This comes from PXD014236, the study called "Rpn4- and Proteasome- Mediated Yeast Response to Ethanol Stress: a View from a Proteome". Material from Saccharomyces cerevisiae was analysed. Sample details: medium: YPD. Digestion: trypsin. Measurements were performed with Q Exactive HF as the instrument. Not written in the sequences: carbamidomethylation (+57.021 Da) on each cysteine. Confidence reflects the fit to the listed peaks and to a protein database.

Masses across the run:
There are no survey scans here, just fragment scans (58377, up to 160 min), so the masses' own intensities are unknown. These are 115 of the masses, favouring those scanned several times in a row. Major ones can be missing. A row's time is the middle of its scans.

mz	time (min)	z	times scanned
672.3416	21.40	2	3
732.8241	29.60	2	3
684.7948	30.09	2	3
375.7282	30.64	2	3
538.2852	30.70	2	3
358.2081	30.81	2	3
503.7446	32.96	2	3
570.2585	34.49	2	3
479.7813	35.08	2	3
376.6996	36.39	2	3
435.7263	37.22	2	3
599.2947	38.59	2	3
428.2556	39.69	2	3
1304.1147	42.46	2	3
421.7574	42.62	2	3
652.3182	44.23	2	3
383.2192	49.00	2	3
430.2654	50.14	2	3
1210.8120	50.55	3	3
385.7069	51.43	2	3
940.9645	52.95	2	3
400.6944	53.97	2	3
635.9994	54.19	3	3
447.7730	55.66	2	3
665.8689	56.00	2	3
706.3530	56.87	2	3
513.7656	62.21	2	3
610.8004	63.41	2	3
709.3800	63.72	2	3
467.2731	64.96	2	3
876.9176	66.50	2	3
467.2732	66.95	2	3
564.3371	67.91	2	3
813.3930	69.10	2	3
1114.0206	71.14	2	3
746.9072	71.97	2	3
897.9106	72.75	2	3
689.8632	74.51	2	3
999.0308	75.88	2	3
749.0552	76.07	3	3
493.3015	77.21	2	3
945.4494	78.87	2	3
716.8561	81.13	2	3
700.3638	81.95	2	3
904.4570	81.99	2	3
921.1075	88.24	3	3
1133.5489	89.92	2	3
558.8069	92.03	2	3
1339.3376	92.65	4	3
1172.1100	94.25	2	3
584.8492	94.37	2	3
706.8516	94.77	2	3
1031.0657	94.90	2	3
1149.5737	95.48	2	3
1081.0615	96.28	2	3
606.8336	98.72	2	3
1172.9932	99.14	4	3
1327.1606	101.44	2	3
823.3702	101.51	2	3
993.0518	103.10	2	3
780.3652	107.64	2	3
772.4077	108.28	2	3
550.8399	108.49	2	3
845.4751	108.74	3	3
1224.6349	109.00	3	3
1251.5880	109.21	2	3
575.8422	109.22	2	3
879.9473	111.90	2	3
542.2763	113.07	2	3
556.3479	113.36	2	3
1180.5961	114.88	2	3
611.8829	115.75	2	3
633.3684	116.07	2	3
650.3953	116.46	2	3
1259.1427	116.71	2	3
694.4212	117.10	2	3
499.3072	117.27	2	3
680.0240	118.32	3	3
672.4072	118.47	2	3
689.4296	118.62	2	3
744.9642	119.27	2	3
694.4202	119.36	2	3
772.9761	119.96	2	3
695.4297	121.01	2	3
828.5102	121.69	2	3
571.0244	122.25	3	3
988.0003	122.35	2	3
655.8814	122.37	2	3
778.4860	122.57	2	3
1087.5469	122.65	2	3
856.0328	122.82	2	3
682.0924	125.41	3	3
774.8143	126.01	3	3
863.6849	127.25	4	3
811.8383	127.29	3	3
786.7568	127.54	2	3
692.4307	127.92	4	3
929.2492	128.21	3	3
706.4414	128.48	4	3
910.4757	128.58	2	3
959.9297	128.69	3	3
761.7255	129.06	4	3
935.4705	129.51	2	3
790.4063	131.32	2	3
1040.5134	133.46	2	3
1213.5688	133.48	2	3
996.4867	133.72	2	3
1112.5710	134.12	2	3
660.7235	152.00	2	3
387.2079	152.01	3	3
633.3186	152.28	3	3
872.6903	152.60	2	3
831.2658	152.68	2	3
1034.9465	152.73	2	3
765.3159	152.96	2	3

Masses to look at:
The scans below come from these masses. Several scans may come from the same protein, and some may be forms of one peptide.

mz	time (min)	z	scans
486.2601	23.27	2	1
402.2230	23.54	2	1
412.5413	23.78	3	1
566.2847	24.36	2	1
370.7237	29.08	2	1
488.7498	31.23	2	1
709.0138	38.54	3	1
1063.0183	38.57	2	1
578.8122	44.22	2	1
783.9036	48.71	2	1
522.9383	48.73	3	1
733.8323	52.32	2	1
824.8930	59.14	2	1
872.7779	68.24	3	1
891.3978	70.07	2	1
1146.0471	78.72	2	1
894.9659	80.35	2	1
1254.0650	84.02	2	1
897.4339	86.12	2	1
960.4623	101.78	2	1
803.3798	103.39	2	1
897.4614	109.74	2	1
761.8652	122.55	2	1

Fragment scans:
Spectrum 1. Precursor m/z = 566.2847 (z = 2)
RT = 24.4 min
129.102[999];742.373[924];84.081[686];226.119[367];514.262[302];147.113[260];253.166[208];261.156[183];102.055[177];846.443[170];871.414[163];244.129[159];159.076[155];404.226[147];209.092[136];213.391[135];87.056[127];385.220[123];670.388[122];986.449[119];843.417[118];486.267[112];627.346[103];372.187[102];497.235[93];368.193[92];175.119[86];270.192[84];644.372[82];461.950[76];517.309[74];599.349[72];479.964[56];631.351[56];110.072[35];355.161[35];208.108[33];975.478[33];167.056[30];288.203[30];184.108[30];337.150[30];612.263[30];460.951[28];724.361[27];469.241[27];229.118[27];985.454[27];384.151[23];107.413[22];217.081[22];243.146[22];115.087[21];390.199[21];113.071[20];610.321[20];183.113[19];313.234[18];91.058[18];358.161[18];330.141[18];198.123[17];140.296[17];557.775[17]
Fragment assignments: y1-H2O = 129.102, b6 = 742.373, Imm-K-NH3 = 84.081, b4 = 514.262, y1 = 147.113, b2-NH3 = 253.166, y2 = 261.156, Imm-E = 102.055, b7 = 871.414, y2-NH3 = 244.129, Imm-N = 87.056, b3 = 385.220, a7 = 843.417, a4 = 486.267, b5 = 627.346, y3-H2O = 372.187, b4-NH3 = 497.235, b3-NH3 = 368.193, b2 = 270.192, a5 = 599.349, b6-H2O = 724.361, b8 = 985.454, y2-H2O = 243.146, y3 = 390.199, b5-NH3 = 610.321, int DEL = 358.161, precursor-NH3(2+) = 557.775
What it could be: {"IRDELDENK": "99%"}

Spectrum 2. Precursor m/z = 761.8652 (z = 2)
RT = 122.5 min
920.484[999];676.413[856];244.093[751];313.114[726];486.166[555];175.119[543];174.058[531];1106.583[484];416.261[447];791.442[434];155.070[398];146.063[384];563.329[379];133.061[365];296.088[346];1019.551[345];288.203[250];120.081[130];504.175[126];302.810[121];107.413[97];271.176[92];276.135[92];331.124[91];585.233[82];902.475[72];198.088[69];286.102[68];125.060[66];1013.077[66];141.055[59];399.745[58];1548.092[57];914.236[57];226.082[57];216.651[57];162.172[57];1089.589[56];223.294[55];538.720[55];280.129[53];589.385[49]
Fragment assignments: y8 = 920.484, y6 = 676.413, int DQ = 244.093, int DQS-H2O = 313.114, b4-H2O = 486.166, y1 = 175.119, b1 = 174.058, y10 = 1106.583, y4 = 416.261, y7 = 791.442, a1 = 146.063, y5 = 563.329, y9 = 1019.551, y2 = 288.203, Imm-F = 120.081, b4 = 504.175, y2-NH3 = 271.176, int FGA = 276.135, int DQS = 331.124, b5-H2O = 585.233, y8-H2O = 902.475
What it could be: {"[Acetyl]-MDQSVEDLFGALR": "99%"}

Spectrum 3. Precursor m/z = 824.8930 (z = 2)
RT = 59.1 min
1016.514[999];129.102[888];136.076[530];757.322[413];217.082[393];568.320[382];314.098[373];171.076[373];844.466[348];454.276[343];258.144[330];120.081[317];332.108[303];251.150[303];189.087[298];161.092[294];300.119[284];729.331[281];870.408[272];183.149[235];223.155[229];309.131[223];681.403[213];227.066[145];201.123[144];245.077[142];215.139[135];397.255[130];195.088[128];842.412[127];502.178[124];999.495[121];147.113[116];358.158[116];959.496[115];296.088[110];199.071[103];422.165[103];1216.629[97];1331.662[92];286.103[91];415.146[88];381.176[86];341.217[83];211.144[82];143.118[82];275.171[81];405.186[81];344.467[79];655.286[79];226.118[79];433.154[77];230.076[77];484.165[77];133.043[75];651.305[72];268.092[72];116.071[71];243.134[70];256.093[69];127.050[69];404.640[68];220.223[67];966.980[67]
Fragment assignments: y9 = 1016.514, y1-H2O = 129.102, Imm-Y = 136.076, int SE = 217.082, y5 = 568.320, int SED-H2O = 314.098, b2-H2O = 171.076, y7 = 844.466, y4 = 454.276, int SIG = 258.144, int SED = 332.108, int HI = 251.150, b2 = 189.087, a2 = 161.092, b3-H2O = 300.119, int HI-CO = 223.155, int NGH = 309.131, y6 = 681.403, int ED-H2O = 227.066, int SI = 201.123, int ED = 245.077, y3 = 397.255, int GH = 195.088, b5-H2O = 502.178, y9-NH3 = 999.495, y1 = 147.113, y8 = 959.496, int SE-H2O = 199.071, y11 = 1216.629, y12 = 1331.662, b4-H2O = 415.146, b4 = 433.154
What it could be: {"TSEDSIGDYLNGHIK": "99%"}

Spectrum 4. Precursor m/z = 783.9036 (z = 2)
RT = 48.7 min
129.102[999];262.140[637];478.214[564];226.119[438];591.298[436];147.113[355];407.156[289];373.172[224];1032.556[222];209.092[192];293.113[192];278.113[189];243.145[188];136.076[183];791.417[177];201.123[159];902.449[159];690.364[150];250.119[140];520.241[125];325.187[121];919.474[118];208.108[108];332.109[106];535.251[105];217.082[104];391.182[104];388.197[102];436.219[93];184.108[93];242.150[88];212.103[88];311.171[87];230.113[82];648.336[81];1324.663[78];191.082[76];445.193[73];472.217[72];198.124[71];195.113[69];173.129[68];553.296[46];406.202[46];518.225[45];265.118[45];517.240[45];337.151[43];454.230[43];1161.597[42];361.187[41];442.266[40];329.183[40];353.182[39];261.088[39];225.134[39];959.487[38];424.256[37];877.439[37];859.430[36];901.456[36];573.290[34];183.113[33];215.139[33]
Fragment assignments: y1-H2O = 129.102, y2 = 262.140, y4 = 478.214, b2-NH3 = 226.119, y5 = 591.298, y1 = 147.113, int NYE = 407.156, y3-H2O = 373.172, y9 = 1032.556, int YE = 293.113, int NY = 278.113, b2 = 243.145, Imm-Y = 136.076, y7 = 791.417, int TV = 201.123, y8-NH3 = 902.449, y6 = 690.364, int NY-CO = 250.119, int NYEI = 520.241, y8 = 919.474, int SED = 332.109, b4 = 535.251, int SE = 217.082, y3 = 391.182, b3-H2O = 388.197, int IQ = 242.150, int QT-H2O = 212.103, int QTV-H2O = 311.171, int QT = 230.113, b5 = 648.336, y11 = 1324.663, int LSED = 445.193, int TV-CO = 173.129, b4-NH3 = 518.225, int YE-CO = 265.118, b4-H2O = 517.240, y10 = 1161.597, int IQTV = 442.266, int QTV = 329.183, b2-H2O = 225.134, b8-NH3 = 959.487, b7 = 877.439, b7-H2O = 859.430, y8-H2O = 901.456, y5-H2O = 573.290, int TV-H2O = 183.113
What it could be: {"KNYEIQTVLSEDK": "99%"}

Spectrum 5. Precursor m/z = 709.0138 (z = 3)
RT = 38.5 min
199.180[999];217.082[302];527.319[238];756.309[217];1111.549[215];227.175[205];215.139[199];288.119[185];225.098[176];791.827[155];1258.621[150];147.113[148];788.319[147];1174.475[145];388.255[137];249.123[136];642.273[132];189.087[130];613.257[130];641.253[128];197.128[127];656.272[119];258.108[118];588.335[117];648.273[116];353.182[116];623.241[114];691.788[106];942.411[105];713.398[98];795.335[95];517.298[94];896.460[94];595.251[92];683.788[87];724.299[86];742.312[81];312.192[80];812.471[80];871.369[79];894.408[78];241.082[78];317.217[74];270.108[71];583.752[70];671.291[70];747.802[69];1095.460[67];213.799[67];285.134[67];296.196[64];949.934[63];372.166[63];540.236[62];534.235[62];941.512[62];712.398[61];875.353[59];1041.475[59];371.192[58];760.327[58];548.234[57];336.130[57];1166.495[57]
Fragment assignments: a2 = 199.180, y11 = 1111.549, b2 = 227.175, int SEA = 288.119, y12 = 1258.621, y1 = 147.113, y4 = 388.255, y6 = 588.335, y5 = 517.298, y9 = 896.460, y3 = 317.217, int SEA-H2O = 270.108, b3-H2O = 296.196, y18(2+) = 949.934, int SHF = 372.166, int AEAV = 371.192
What it could be: {"LISEAESHFSQGNHAEAVAK": "90%"}

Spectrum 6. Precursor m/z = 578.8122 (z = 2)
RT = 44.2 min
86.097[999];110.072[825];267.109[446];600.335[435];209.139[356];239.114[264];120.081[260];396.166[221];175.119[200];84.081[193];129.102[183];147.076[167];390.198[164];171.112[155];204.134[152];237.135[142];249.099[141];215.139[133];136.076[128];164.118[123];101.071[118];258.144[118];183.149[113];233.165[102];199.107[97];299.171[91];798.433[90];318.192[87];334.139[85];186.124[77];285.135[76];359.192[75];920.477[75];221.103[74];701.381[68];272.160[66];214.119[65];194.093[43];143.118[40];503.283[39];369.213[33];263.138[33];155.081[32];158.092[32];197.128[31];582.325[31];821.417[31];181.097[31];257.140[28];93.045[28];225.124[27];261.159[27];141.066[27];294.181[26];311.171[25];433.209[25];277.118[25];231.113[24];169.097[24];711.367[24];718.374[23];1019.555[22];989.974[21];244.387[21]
Fragment assignments: Imm-L/I = 86.097, y6 = 600.335, Imm-K-NH3 = 84.081, y1-H2O = 129.102, y4 = 390.198, y2 = 204.134, b3 = 258.144, y8 = 798.433, y2-H2O = 186.124, b4 = 359.192, y7 = 701.381, int GIT = 272.160, y5 = 503.283, int GITP = 369.213, y6-H2O = 582.325
What it could be: {"SGITPTPLGEGK": "99%"}

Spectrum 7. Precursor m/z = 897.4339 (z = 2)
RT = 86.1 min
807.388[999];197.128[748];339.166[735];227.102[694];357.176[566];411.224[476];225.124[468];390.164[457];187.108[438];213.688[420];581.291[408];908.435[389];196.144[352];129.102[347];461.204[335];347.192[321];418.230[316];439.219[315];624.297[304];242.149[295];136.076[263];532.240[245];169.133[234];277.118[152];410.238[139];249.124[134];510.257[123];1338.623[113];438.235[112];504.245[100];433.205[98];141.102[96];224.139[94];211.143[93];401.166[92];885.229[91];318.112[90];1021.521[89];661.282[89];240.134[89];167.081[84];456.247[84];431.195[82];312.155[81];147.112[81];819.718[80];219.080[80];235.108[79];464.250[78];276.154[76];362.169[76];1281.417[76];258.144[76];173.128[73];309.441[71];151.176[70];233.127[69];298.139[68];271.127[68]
Fragment assignments: y7 = 807.388, b3-H2O = 339.166, int PE = 227.102, b3 = 357.176, b2-NH3 = 225.124, int PEY = 390.164, y5 = 581.291, y8 = 908.435, y1-H2O = 129.102, int DMLT = 461.204, y3 = 347.192, y4 = 418.230, b4-NH3 = 439.219, b6-H2O = 624.297, b2 = 242.149, Imm-Y = 136.076, int PEYAA = 532.240, b5-NH3 = 510.257, y12 = 1338.623, b4-H2O = 438.235, b2-H2O = 224.139, int DVAD = 401.166, int ADM = 318.112, y9 = 1021.521, int PEYAAE = 661.282, b4 = 456.247, int ADML = 431.195, y1 = 147.112, int YA = 235.108, y2 = 276.154, y2-H2O = 258.144
What it could be: {"QLDVADMLTPEYAAEK": "99%"}

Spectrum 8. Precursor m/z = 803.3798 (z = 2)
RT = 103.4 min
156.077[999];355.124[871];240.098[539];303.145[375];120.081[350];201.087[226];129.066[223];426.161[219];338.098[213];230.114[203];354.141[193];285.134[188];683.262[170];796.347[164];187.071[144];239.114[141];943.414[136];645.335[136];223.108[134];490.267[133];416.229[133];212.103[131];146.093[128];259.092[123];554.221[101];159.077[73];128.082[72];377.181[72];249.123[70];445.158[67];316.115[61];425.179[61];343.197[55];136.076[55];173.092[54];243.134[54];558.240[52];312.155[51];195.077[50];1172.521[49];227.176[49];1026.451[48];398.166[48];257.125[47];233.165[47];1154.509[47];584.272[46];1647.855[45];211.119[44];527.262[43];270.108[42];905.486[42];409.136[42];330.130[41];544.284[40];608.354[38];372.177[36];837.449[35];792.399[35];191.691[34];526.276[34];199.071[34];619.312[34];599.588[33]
Fragment assignments: y1 = 156.077, b3-NH3 = 355.124, b2-NH3 = 240.098, y2 = 303.145, Imm-F = 120.081, int AE = 201.087, b4-NH3 = 426.161, int TQ = 230.114, b3-H2O = 354.141, y2-H2O = 285.134, b6-H2O = 683.262, b7-H2O = 796.347, int DA = 187.071, b2-H2O = 239.114, b8-H2O = 943.414, y5 = 645.335, int LFTQ = 490.267, y3 = 416.229, int TQ-H2O = 212.103, int EE = 259.092, b5-H2O = 554.221, int DA-CO = 159.077, int FTQ = 377.181, int FT = 249.123, int DAEE = 445.158, int DAE = 316.115, b4-H2O = 425.179, int TQL = 343.197, int AE-CO = 173.092, int EL = 243.134, b10-H2O = 1172.521, b2 = 257.125, y4-NH3 = 527.262, y7 = 905.486, int AEE = 330.130, y4 = 544.284, int EEL = 372.177, y6 = 792.399, y4-H2O = 526.276
What it could be: {"QQDAEELFTQLFH": "99%"}

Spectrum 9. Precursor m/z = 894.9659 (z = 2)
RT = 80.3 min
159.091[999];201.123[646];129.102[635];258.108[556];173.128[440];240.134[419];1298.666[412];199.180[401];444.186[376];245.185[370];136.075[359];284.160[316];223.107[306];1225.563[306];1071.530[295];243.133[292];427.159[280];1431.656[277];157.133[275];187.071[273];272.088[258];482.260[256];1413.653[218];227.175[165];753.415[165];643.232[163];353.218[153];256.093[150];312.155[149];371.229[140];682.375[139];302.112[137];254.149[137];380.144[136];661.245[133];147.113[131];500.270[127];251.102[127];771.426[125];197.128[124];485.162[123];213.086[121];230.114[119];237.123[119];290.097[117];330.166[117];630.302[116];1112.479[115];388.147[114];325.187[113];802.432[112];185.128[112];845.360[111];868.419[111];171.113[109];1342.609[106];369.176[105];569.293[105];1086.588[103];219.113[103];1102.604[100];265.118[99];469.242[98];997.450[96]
Fragment assignments: b2-H2O = 240.134, y2 = 245.185, b11 = 1071.530, b15 = 1431.656, int SDS-H2O = 272.088, b4-H2O = 482.260, b15-H2O = 1413.653, y2-H2O = 227.175, b7-H2O = 753.415, b3-H2O = 353.218, int IES-H2O = 312.155, b3 = 371.229, b6-H2O = 682.375, b4 = 500.270, b7 = 771.426, int SDS = 290.097, int IES = 330.166, b14-H2O = 1342.609, b5-H2O = 569.293
What it could be: {"EKIESLAGGGESDSALIL": "90%"}

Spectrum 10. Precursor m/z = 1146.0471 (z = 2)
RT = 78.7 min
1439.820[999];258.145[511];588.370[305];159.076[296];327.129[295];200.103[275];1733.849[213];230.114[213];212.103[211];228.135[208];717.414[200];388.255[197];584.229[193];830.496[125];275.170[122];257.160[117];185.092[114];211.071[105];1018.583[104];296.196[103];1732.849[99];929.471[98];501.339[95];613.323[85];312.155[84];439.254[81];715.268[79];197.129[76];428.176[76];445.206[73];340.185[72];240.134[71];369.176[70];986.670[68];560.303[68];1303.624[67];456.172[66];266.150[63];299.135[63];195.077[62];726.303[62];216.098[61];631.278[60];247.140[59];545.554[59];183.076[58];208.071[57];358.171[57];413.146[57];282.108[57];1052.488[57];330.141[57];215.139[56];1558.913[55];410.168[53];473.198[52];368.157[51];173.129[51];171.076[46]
Fragment assignments: y2-NH3 = 258.145, y5 = 588.370, b2 = 159.076, int PND = 327.129, b3 = 230.114, b3-H2O = 212.103, y6 = 717.414, y3 = 388.255, int PNDEQ = 584.229, y7 = 830.496, y2 = 275.170, y2-H2O = 257.160, y9 = 1018.583, y15 = 1732.849, y4 = 501.339, int PNDEQM = 715.268, b5-NH3 = 428.176, b5 = 445.206, int PNDE = 456.172, int SNP = 299.135, b4 = 358.171, int QSN = 330.141
What it could be: {"SAAQSNPNDEQMSTIESLIQK": "99%"}

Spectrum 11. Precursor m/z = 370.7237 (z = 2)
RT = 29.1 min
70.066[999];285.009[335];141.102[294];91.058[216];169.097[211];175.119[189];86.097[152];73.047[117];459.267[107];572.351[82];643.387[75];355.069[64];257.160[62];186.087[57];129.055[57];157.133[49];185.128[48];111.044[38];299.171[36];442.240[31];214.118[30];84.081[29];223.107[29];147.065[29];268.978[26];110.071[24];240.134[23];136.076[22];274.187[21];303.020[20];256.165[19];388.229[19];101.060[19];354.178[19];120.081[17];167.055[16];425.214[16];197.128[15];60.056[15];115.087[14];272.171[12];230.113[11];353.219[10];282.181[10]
Fragment assignments: Imm-P = 70.066, a2 = 141.102, b2 = 169.097, y1 = 175.119, Imm-L/I = 86.097, y4 = 459.267, y5 = 572.351, y6 = 643.387, y2-NH3 = 257.160, int AN = 186.087, int AI-CO = 157.133, int AI = 185.128, int IAN = 299.171, y4-NH3 = 442.240, int NV = 214.118, y2 = 274.187, int AIA = 256.165, y3 = 388.229, b4 = 353.219, b3 = 282.181
What it could be: {"PAIANVR": "99%"}

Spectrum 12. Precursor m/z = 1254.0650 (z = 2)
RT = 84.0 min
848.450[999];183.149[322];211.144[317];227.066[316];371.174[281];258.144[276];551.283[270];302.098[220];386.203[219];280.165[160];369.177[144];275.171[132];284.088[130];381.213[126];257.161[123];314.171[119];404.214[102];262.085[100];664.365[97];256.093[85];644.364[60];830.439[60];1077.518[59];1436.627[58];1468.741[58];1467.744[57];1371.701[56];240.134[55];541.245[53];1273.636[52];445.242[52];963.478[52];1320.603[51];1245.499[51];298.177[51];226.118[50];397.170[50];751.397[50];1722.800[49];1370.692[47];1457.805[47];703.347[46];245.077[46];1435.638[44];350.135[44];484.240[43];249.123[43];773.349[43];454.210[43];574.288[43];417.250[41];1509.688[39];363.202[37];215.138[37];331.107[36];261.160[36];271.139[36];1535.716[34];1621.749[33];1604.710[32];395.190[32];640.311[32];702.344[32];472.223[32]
Fragment assignments: y7 = 848.450, int LP-CO = 183.149, int LP = 211.144, b2-H2O = 227.066, int PLC = 371.174, y2-NH3 = 258.144, y4 = 551.283, b3 = 302.098, y3-H2O = 386.203, int PSL-H2O = 280.165, y2 = 275.171, b3-H2O = 284.088, y2-H2O = 257.161, y3 = 404.214, int CT = 262.085, y5 = 664.365, y7-H2O = 830.439, y9 = 1077.518, int PSLF = 445.242, y8 = 963.478, y11 = 1320.603, int PSL = 298.177, b4-H2O = 397.170, y6 = 751.397, y15 = 1722.800, b2 = 245.077, y12 = 1435.638, int PSLFE = 574.288, int LF = 261.160, y14 = 1621.749, y14-NH3 = 1604.710, int PSLFEQ = 702.344, int PLCT = 472.223
What it could be: {"EDGLPLCTSVDNENDPSLFEQK": "99%"}

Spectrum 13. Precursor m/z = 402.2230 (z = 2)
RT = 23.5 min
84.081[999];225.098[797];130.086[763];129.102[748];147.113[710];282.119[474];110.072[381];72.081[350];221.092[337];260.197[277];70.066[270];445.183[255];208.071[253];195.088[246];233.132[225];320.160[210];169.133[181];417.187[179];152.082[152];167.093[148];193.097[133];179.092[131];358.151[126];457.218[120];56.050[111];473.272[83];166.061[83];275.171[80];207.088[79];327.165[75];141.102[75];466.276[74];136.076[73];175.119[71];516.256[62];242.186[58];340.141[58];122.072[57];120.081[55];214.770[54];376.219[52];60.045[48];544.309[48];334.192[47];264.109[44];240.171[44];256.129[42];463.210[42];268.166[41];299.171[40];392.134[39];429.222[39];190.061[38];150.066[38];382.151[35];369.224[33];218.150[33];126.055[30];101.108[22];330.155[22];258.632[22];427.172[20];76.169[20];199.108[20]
Fragment assignments: Imm-K-NH3 = 84.081, b2 = 225.098, y1-NH3 = 130.086, y1-H2O = 129.102, y1 = 147.113, b3 = 282.119, Imm-H = 110.072, Imm-V = 72.081, int GY = 221.092, y2 = 260.197, b4 = 445.183, int HG = 195.088, int GYV = 320.160, a4 = 417.187, int HG-CO = 167.093, int GY-CO = 193.097, int HGY = 358.151, int HGYV = 457.218, b2-H2O = 207.088, Imm-Y = 136.076, y2-H2O = 242.186, a1 = 60.045, b3-H2O = 264.109, Imm-K = 101.108, b4-H2O = 427.172
What it could be: {"SHGYVLK": "95%"}

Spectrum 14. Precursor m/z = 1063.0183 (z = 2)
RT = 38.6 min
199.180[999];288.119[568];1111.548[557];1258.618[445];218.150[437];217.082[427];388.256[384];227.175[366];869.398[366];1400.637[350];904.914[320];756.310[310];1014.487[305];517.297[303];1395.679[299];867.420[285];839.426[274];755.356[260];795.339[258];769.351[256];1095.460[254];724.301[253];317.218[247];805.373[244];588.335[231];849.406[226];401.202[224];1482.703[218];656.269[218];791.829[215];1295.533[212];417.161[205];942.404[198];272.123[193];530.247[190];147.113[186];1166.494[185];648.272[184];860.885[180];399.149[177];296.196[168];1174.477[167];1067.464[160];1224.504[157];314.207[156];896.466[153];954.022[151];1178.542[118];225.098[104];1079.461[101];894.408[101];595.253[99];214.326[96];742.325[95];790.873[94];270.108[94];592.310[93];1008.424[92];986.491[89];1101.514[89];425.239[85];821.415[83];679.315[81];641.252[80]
Same neutral mass as scan 5, at another charge and at about the same time. Recurring here: scan 5's y1, y3, y4, y5, y6, y9, y11 and y12.
Fragment assignments: a2 = 199.180, int SEA = 288.119, y11 = 1111.548, y12 = 1258.618, y2 = 218.150, int SE = 217.082, y4 = 388.256, b2 = 227.175, b16(2+) = 869.398, b13 = 1400.637, b17(2+) = 904.914, b9 = 1014.487, y5 = 517.297, y13 = 1395.679, b8 = 867.420, a8 = 839.426, b14(2+) = 769.351, y3 = 317.218, y6 = 588.335, b8-H2O = 849.406, int ISEA = 401.202, y14 = 1482.703, int SEAE = 417.161, int AEA = 272.123, y1 = 147.113, b16-NH3(2+) = 860.885, b3-H2O = 296.196, b3 = 314.207, y9 = 896.466, int SH = 225.098, int SEA-H2O = 270.108, a9 = 986.491, b10 = 1101.514, b4-H2O = 425.239
What it could be: {"LISEAESHFSQGNHAEAVAK": "99%"}

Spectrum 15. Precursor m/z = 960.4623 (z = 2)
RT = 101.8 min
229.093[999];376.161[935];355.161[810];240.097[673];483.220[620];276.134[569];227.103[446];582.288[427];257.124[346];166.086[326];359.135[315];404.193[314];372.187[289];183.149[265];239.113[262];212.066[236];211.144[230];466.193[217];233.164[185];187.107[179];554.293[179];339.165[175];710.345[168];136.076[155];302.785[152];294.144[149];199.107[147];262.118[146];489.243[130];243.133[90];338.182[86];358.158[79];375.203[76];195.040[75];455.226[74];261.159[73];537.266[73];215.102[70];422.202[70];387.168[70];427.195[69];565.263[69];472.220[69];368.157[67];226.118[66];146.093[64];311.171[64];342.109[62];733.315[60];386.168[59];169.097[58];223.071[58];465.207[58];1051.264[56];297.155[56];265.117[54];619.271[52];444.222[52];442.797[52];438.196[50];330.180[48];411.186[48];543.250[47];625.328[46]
Fragment assignments: b2 = 229.093, b3 = 376.161, int PEQ = 355.161, int PEQQ = 483.220, y2-H2O = 276.134, int PEQQV = 582.288, y1 = 166.086, b3-NH3 = 359.135, y3-H2O = 404.193, b2-NH3 = 212.066, int PEQQVQ = 710.345, y2 = 294.144, b4 = 489.243, int IED = 358.158, int NFI = 375.203, y3 = 422.202, b4-NH3 = 472.220, int EQQ-H2O = 368.157, b6 = 733.315, int EQQ = 386.168
What it could be: {"NNFIEDLAPEQQVQQF": "90%"}

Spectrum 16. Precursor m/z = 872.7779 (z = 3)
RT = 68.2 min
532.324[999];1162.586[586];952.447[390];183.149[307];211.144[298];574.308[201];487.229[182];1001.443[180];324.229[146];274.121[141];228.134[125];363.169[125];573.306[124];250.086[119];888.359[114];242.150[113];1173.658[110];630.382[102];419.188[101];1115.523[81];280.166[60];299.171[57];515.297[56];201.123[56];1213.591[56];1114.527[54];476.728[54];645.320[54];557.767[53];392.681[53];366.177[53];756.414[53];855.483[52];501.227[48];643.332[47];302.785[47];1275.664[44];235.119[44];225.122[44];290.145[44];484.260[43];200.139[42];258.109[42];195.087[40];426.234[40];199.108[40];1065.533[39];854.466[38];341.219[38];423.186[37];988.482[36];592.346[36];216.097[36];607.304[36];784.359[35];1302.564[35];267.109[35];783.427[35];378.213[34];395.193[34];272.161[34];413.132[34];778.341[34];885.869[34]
Fragment assignments: y10 = 1162.586, y8 = 952.447, b9 = 1001.443, int LPL = 324.229, b8 = 888.359, y3 = 419.188, b11 = 1213.591, b10 = 1114.527, y8(2+) = 476.728, b10(2+) = 557.767, y6(2+) = 392.681, int HLD = 366.177, b9(2+) = 501.227, int PHTHGI = 643.332, y11 = 1275.664, y2 = 290.145, y9 = 1065.533, int IVQ = 341.219, a2 = 216.097, b11(2+) = 607.304, y6 = 784.359
What it could be: {"NEDPHTHGIIVQLPLPAHLDEDR": "99%"}

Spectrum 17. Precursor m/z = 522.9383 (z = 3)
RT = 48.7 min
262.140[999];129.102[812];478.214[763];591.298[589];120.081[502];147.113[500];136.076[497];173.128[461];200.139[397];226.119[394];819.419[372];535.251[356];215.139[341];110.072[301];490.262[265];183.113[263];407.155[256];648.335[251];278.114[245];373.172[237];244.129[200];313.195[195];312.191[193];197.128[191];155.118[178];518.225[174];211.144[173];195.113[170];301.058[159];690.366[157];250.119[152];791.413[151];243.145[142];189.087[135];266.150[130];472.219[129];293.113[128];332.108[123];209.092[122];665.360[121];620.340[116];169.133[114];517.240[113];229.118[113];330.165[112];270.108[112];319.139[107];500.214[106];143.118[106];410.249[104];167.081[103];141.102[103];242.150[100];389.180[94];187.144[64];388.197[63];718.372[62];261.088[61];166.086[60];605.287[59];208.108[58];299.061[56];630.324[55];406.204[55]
The same neutral mass as scan 4, at another charge and at about the same time. Shared peaks include scan 4's b4, b5, y1, y2, y4, y5, y6 and y7.
Fragment assignments: y2 = 262.140, y1-H2O = 129.102, y4 = 478.214, y5 = 591.298, y1 = 147.113, Imm-Y = 136.076, b2-NH3 = 226.119, b4 = 535.251, int NYE = 407.155, b5 = 648.335, int NY = 278.114, y3-H2O = 373.172, y2-H2O = 244.129, b4-NH3 = 518.225, y6 = 690.366, int NY-CO = 250.119, y7 = 791.413, b2 = 243.145, int YE = 293.113, int SED = 332.108, a5 = 620.340, b4-H2O = 517.240, int LSE = 330.165, int IQ = 242.150, b3-NH3 = 389.180, b3-H2O = 388.197, b5-H2O = 630.324, b3 = 406.204
What it could be: {"KNYEIQTVLSEDK": "99%"}

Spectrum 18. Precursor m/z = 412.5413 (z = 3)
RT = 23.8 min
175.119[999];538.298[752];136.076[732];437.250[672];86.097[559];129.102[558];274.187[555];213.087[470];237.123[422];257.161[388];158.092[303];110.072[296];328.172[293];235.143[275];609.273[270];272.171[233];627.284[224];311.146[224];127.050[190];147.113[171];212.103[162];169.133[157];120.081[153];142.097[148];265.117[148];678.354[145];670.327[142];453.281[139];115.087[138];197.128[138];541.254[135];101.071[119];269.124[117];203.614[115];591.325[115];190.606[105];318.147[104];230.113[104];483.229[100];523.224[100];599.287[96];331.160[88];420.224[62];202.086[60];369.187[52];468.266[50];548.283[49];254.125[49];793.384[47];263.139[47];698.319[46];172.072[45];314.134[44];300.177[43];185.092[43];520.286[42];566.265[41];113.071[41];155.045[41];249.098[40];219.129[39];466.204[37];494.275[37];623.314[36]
Fragment assignments: y1 = 175.119, y4 = 538.298, Imm-Y = 136.076, y3 = 437.250, y2 = 274.187, int PD = 213.087, int TY-CO = 237.123, y2-NH3 = 257.161, y1-NH3 = 158.092, b3 = 328.172, int YV-CO = 235.143, b6-H2O = 609.273, b6 = 627.284, b3-NH3 = 311.146, int TY = 265.117, y6-H2O = 678.354, a7 = 670.327, y5-H2O = 591.325, int NRPD = 483.229, b5-NH3 = 523.224, a6 = 599.287, y3-NH3 = 420.224, int RPD = 369.187, y7-H2O = 793.384, int YV = 263.139, b7 = 698.319, b2 = 172.072, a3 = 300.177, int PD-CO = 185.092, y4-H2O = 520.286, b2-NH3 = 155.045, y3(2+) = 219.129
What it could be: {"GNRPDSATYVR": "99%"}

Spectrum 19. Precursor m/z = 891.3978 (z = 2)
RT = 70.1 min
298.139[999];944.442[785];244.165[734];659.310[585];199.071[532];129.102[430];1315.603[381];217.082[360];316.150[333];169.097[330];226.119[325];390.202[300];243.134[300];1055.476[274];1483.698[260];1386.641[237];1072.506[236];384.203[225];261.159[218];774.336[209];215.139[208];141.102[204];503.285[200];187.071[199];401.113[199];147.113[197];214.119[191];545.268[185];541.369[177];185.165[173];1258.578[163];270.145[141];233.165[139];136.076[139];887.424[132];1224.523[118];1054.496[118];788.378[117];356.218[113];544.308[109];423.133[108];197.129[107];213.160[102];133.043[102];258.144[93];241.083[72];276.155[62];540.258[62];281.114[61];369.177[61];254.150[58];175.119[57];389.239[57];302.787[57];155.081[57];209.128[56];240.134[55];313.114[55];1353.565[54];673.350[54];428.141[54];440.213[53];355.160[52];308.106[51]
Fragment assignments: b3-H2O = 298.139, y2 = 244.165, b2-H2O = 199.071, y1-H2O = 129.102, b2 = 217.082, b3 = 316.150, y1 = 147.113, y10 = 1224.523, y7 = 788.378, y5 = 544.308, int CFD = 423.133, Imm-C(cam) = 133.043, y11 = 1353.565, y6 = 673.350
What it could be: {"DTVIEECFDESNVPK": "99%"}

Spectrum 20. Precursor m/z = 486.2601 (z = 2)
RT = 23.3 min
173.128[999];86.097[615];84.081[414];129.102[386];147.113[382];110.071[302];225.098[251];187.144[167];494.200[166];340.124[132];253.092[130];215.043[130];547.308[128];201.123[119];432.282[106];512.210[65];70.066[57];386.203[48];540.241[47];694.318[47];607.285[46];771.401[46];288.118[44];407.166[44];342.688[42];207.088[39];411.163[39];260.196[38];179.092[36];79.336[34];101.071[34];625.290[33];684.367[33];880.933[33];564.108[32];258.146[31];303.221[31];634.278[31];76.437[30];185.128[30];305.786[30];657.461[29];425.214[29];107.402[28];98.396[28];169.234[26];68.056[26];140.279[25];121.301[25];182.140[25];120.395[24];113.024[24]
Fragment assignments: a2 = 173.128, Imm-L/I = 86.097, Imm-K-NH3 = 84.081, y1-H2O = 129.102, y1 = 147.113, Imm-H = 110.071, int SH = 225.098, int SHD = 340.124, int HD = 253.092, y5 = 547.308, b2 = 201.123, y4 = 432.282, y7(2+) = 386.203, b5 = 540.241, b7-H2O = 694.318, y7 = 771.401, int DAT = 288.118, y6(2+) = 342.688, int SH-H2O = 207.088, int SHDA = 411.163, y2 = 260.196, y6 = 684.367, b4 = 425.214
What it could be: {"SLSHDATLK": "99%"}

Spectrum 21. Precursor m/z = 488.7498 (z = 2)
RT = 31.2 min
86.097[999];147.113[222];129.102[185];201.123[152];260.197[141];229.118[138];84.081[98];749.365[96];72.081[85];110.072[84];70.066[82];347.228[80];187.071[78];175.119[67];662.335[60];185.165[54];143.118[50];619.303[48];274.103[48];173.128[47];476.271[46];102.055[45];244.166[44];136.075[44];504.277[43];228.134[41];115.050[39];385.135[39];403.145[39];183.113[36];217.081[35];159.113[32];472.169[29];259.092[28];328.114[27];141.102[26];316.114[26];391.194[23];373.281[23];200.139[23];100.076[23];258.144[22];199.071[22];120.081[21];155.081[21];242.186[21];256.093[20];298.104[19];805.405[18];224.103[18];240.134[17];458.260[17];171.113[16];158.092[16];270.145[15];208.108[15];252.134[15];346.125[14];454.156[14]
Fragment assignments: Imm-L/I = 86.097, y1 = 147.113, y1-H2O = 129.102, int LS = 201.123, y2 = 260.197, Imm-K-NH3 = 84.081, y7 = 749.365, y3 = 347.228, int GE = 187.071, y6 = 662.335, int GL-CO = 143.118, int SGE = 274.103, int LS-CO = 173.128, y4 = 476.271, Imm-E = 102.055, b3 = 228.134, b2 = 115.050, int SGEE = 403.145, int LS-H2O = 183.113, int ES = 217.081, int EE = 259.092, int EES-H2O = 328.114, int GEE = 316.114, a3 = 200.139, int GLS = 258.144, int ES-H2O = 199.071, y2-H2O = 242.186, int SGE-H2O = 256.093, int GEE-H2O = 298.104, int GLS-H2O = 240.134, y4-H2O = 458.260, int GL = 171.113, int EES = 346.125
What it could be: {"GGLSGEESIK": "99%"}

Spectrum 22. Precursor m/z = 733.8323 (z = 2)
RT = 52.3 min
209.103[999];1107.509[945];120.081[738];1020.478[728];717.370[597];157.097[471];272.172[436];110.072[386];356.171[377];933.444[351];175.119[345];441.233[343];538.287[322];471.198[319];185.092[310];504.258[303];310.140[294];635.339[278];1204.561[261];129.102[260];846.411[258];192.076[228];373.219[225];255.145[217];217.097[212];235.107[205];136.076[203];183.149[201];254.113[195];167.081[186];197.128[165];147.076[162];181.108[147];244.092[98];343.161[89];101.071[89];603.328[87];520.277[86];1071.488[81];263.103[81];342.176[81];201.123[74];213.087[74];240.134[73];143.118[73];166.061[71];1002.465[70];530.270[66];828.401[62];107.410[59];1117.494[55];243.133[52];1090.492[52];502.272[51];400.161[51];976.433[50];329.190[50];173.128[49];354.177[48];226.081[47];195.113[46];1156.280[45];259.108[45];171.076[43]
Fragment assignments: y10 = 1107.509, Imm-F = 120.081, y9 = 1020.478, y6 = 717.370, int PS-CO = 157.097, y2 = 272.172, y8 = 933.444, y1 = 175.119, int PS = 185.092, y4 = 504.258, y11 = 1204.561, y7 = 846.411, y3 = 373.219, y2-NH3 = 255.145, a2 = 235.107, int PS-H2O = 167.081, int EN = 244.092, int ENV = 343.161, y5 = 603.328, b2 = 263.103, int DP = 213.087, y9-H2O = 1002.465, y7-H2O = 828.401, y10-NH3 = 1090.492, int EN-H2O = 226.081
What it could be: {"FDPSSSENVMTPR": "99%"}

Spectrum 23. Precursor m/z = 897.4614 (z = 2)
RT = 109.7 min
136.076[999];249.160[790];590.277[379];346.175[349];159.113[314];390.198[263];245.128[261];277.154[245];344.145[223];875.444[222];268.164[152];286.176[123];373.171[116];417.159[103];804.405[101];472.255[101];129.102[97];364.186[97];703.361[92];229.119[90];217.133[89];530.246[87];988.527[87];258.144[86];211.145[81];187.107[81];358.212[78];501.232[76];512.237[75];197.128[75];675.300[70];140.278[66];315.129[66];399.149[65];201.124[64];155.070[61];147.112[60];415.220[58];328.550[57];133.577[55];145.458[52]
Fragment assignments: Imm-Y = 136.076, a2 = 249.160, y5 = 590.277, b3-H2O = 346.175, int SV-CO = 159.113, y3 = 390.198, b2 = 277.154, int DDI = 344.145, y8 = 875.444, int IAT-H2O = 268.164, int IAT = 286.176, y3-NH3 = 373.171, int SVDD = 417.159, y7 = 804.405, y1-H2O = 129.102, b3 = 364.186, y6 = 703.361, int DI = 229.119, y9 = 988.527, y2-H2O = 258.144, int SV = 187.107, y4-H2O = 501.232, b6-H2O = 675.300, int AEN = 315.129, int DI-CO = 201.124, y1 = 147.112, int TLAE = 415.220
What it could be: {"IYSVDDIIATLAENEK": "99%"}

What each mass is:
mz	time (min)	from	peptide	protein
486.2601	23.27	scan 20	SLSHDATLK	ADE3
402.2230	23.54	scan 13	SHGYVLK	YBR085C-A
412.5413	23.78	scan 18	GNRPDSATYVR	ADE3
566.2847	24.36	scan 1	IRDELDENK	UBP6
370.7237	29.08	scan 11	PAIANVR	ADE3
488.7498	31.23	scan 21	GGLSGEESIK	UBP6
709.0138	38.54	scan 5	LISEAESHFSQGNHAEAVAK	RNQ1
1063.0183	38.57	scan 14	LISEAESHFSQGNHAEAVAK	RNQ1
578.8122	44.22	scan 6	SGITPTPLGEGK	ADE3
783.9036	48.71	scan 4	KNYEIQTVLSEDK	YBR085C-A
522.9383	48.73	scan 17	KNYEIQTVLSEDK	YBR085C-A
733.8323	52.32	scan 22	FDPSSSENVMTPR	UBP6
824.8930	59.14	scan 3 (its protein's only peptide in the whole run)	TSEDSIGDYLNGHIK	POA1 (rests on one peptide)
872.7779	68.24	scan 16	NEDPHTHGIIVQLPLPAHLDEDR	ADE3
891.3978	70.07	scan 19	DTVIEECFDESNVPK	RFA1
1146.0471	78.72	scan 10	SAAQSNPNDEQMSTIESLIQK	RNQ1
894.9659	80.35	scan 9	EKIESLAGGGESDSALIL	UBP6
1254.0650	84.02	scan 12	EDGLPLCTSVDNENDPSLFEQK	SEC22
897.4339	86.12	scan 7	QLDVADMLTPEYAAEK	UBP6
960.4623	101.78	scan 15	NNFIEDLAPEQQVQQF	UBP6
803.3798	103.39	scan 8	QQDAEELFTQLFH	UBP6
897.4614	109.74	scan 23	IYSVDDIIATLAENEK	RFS1
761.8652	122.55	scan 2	[Acetyl]-MDQSVEDLFGALR	FCF2

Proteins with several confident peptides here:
- Scans 1, 7, 8, 9, 15, 21 and 22: 7 peptides of Ubiquitin carboxyl-terminal hydrolase 6 (UBP6, P43593). These scans cover residues 51-60, 89-104, 207-219, 338-353, 379-391, 452-460 and 475-492 of its 499 residues.
- Scans 4, 13 and 17: 2 peptides of Uncharacterized protein YBR085C-A (YBR085C-A, O43137). These scans cover residues 43-62 of its 85 residues.
- Scans 5, 10 and 14: 2 peptides of [PIN+] prion protein RNQ1 (RNQ1, P25367). These scans cover residues 6-25 and 28-48 of its 405 residues.
- Scans 6, 11, 16, 18 and 20: 5 peptides of C-1-tetrahydrofolate synthase, cytoplasmic (ADE3, P07245). These scans cover residues 43-53, 88-110, 379-390, 408-414 and 882-890 of its 946 residues.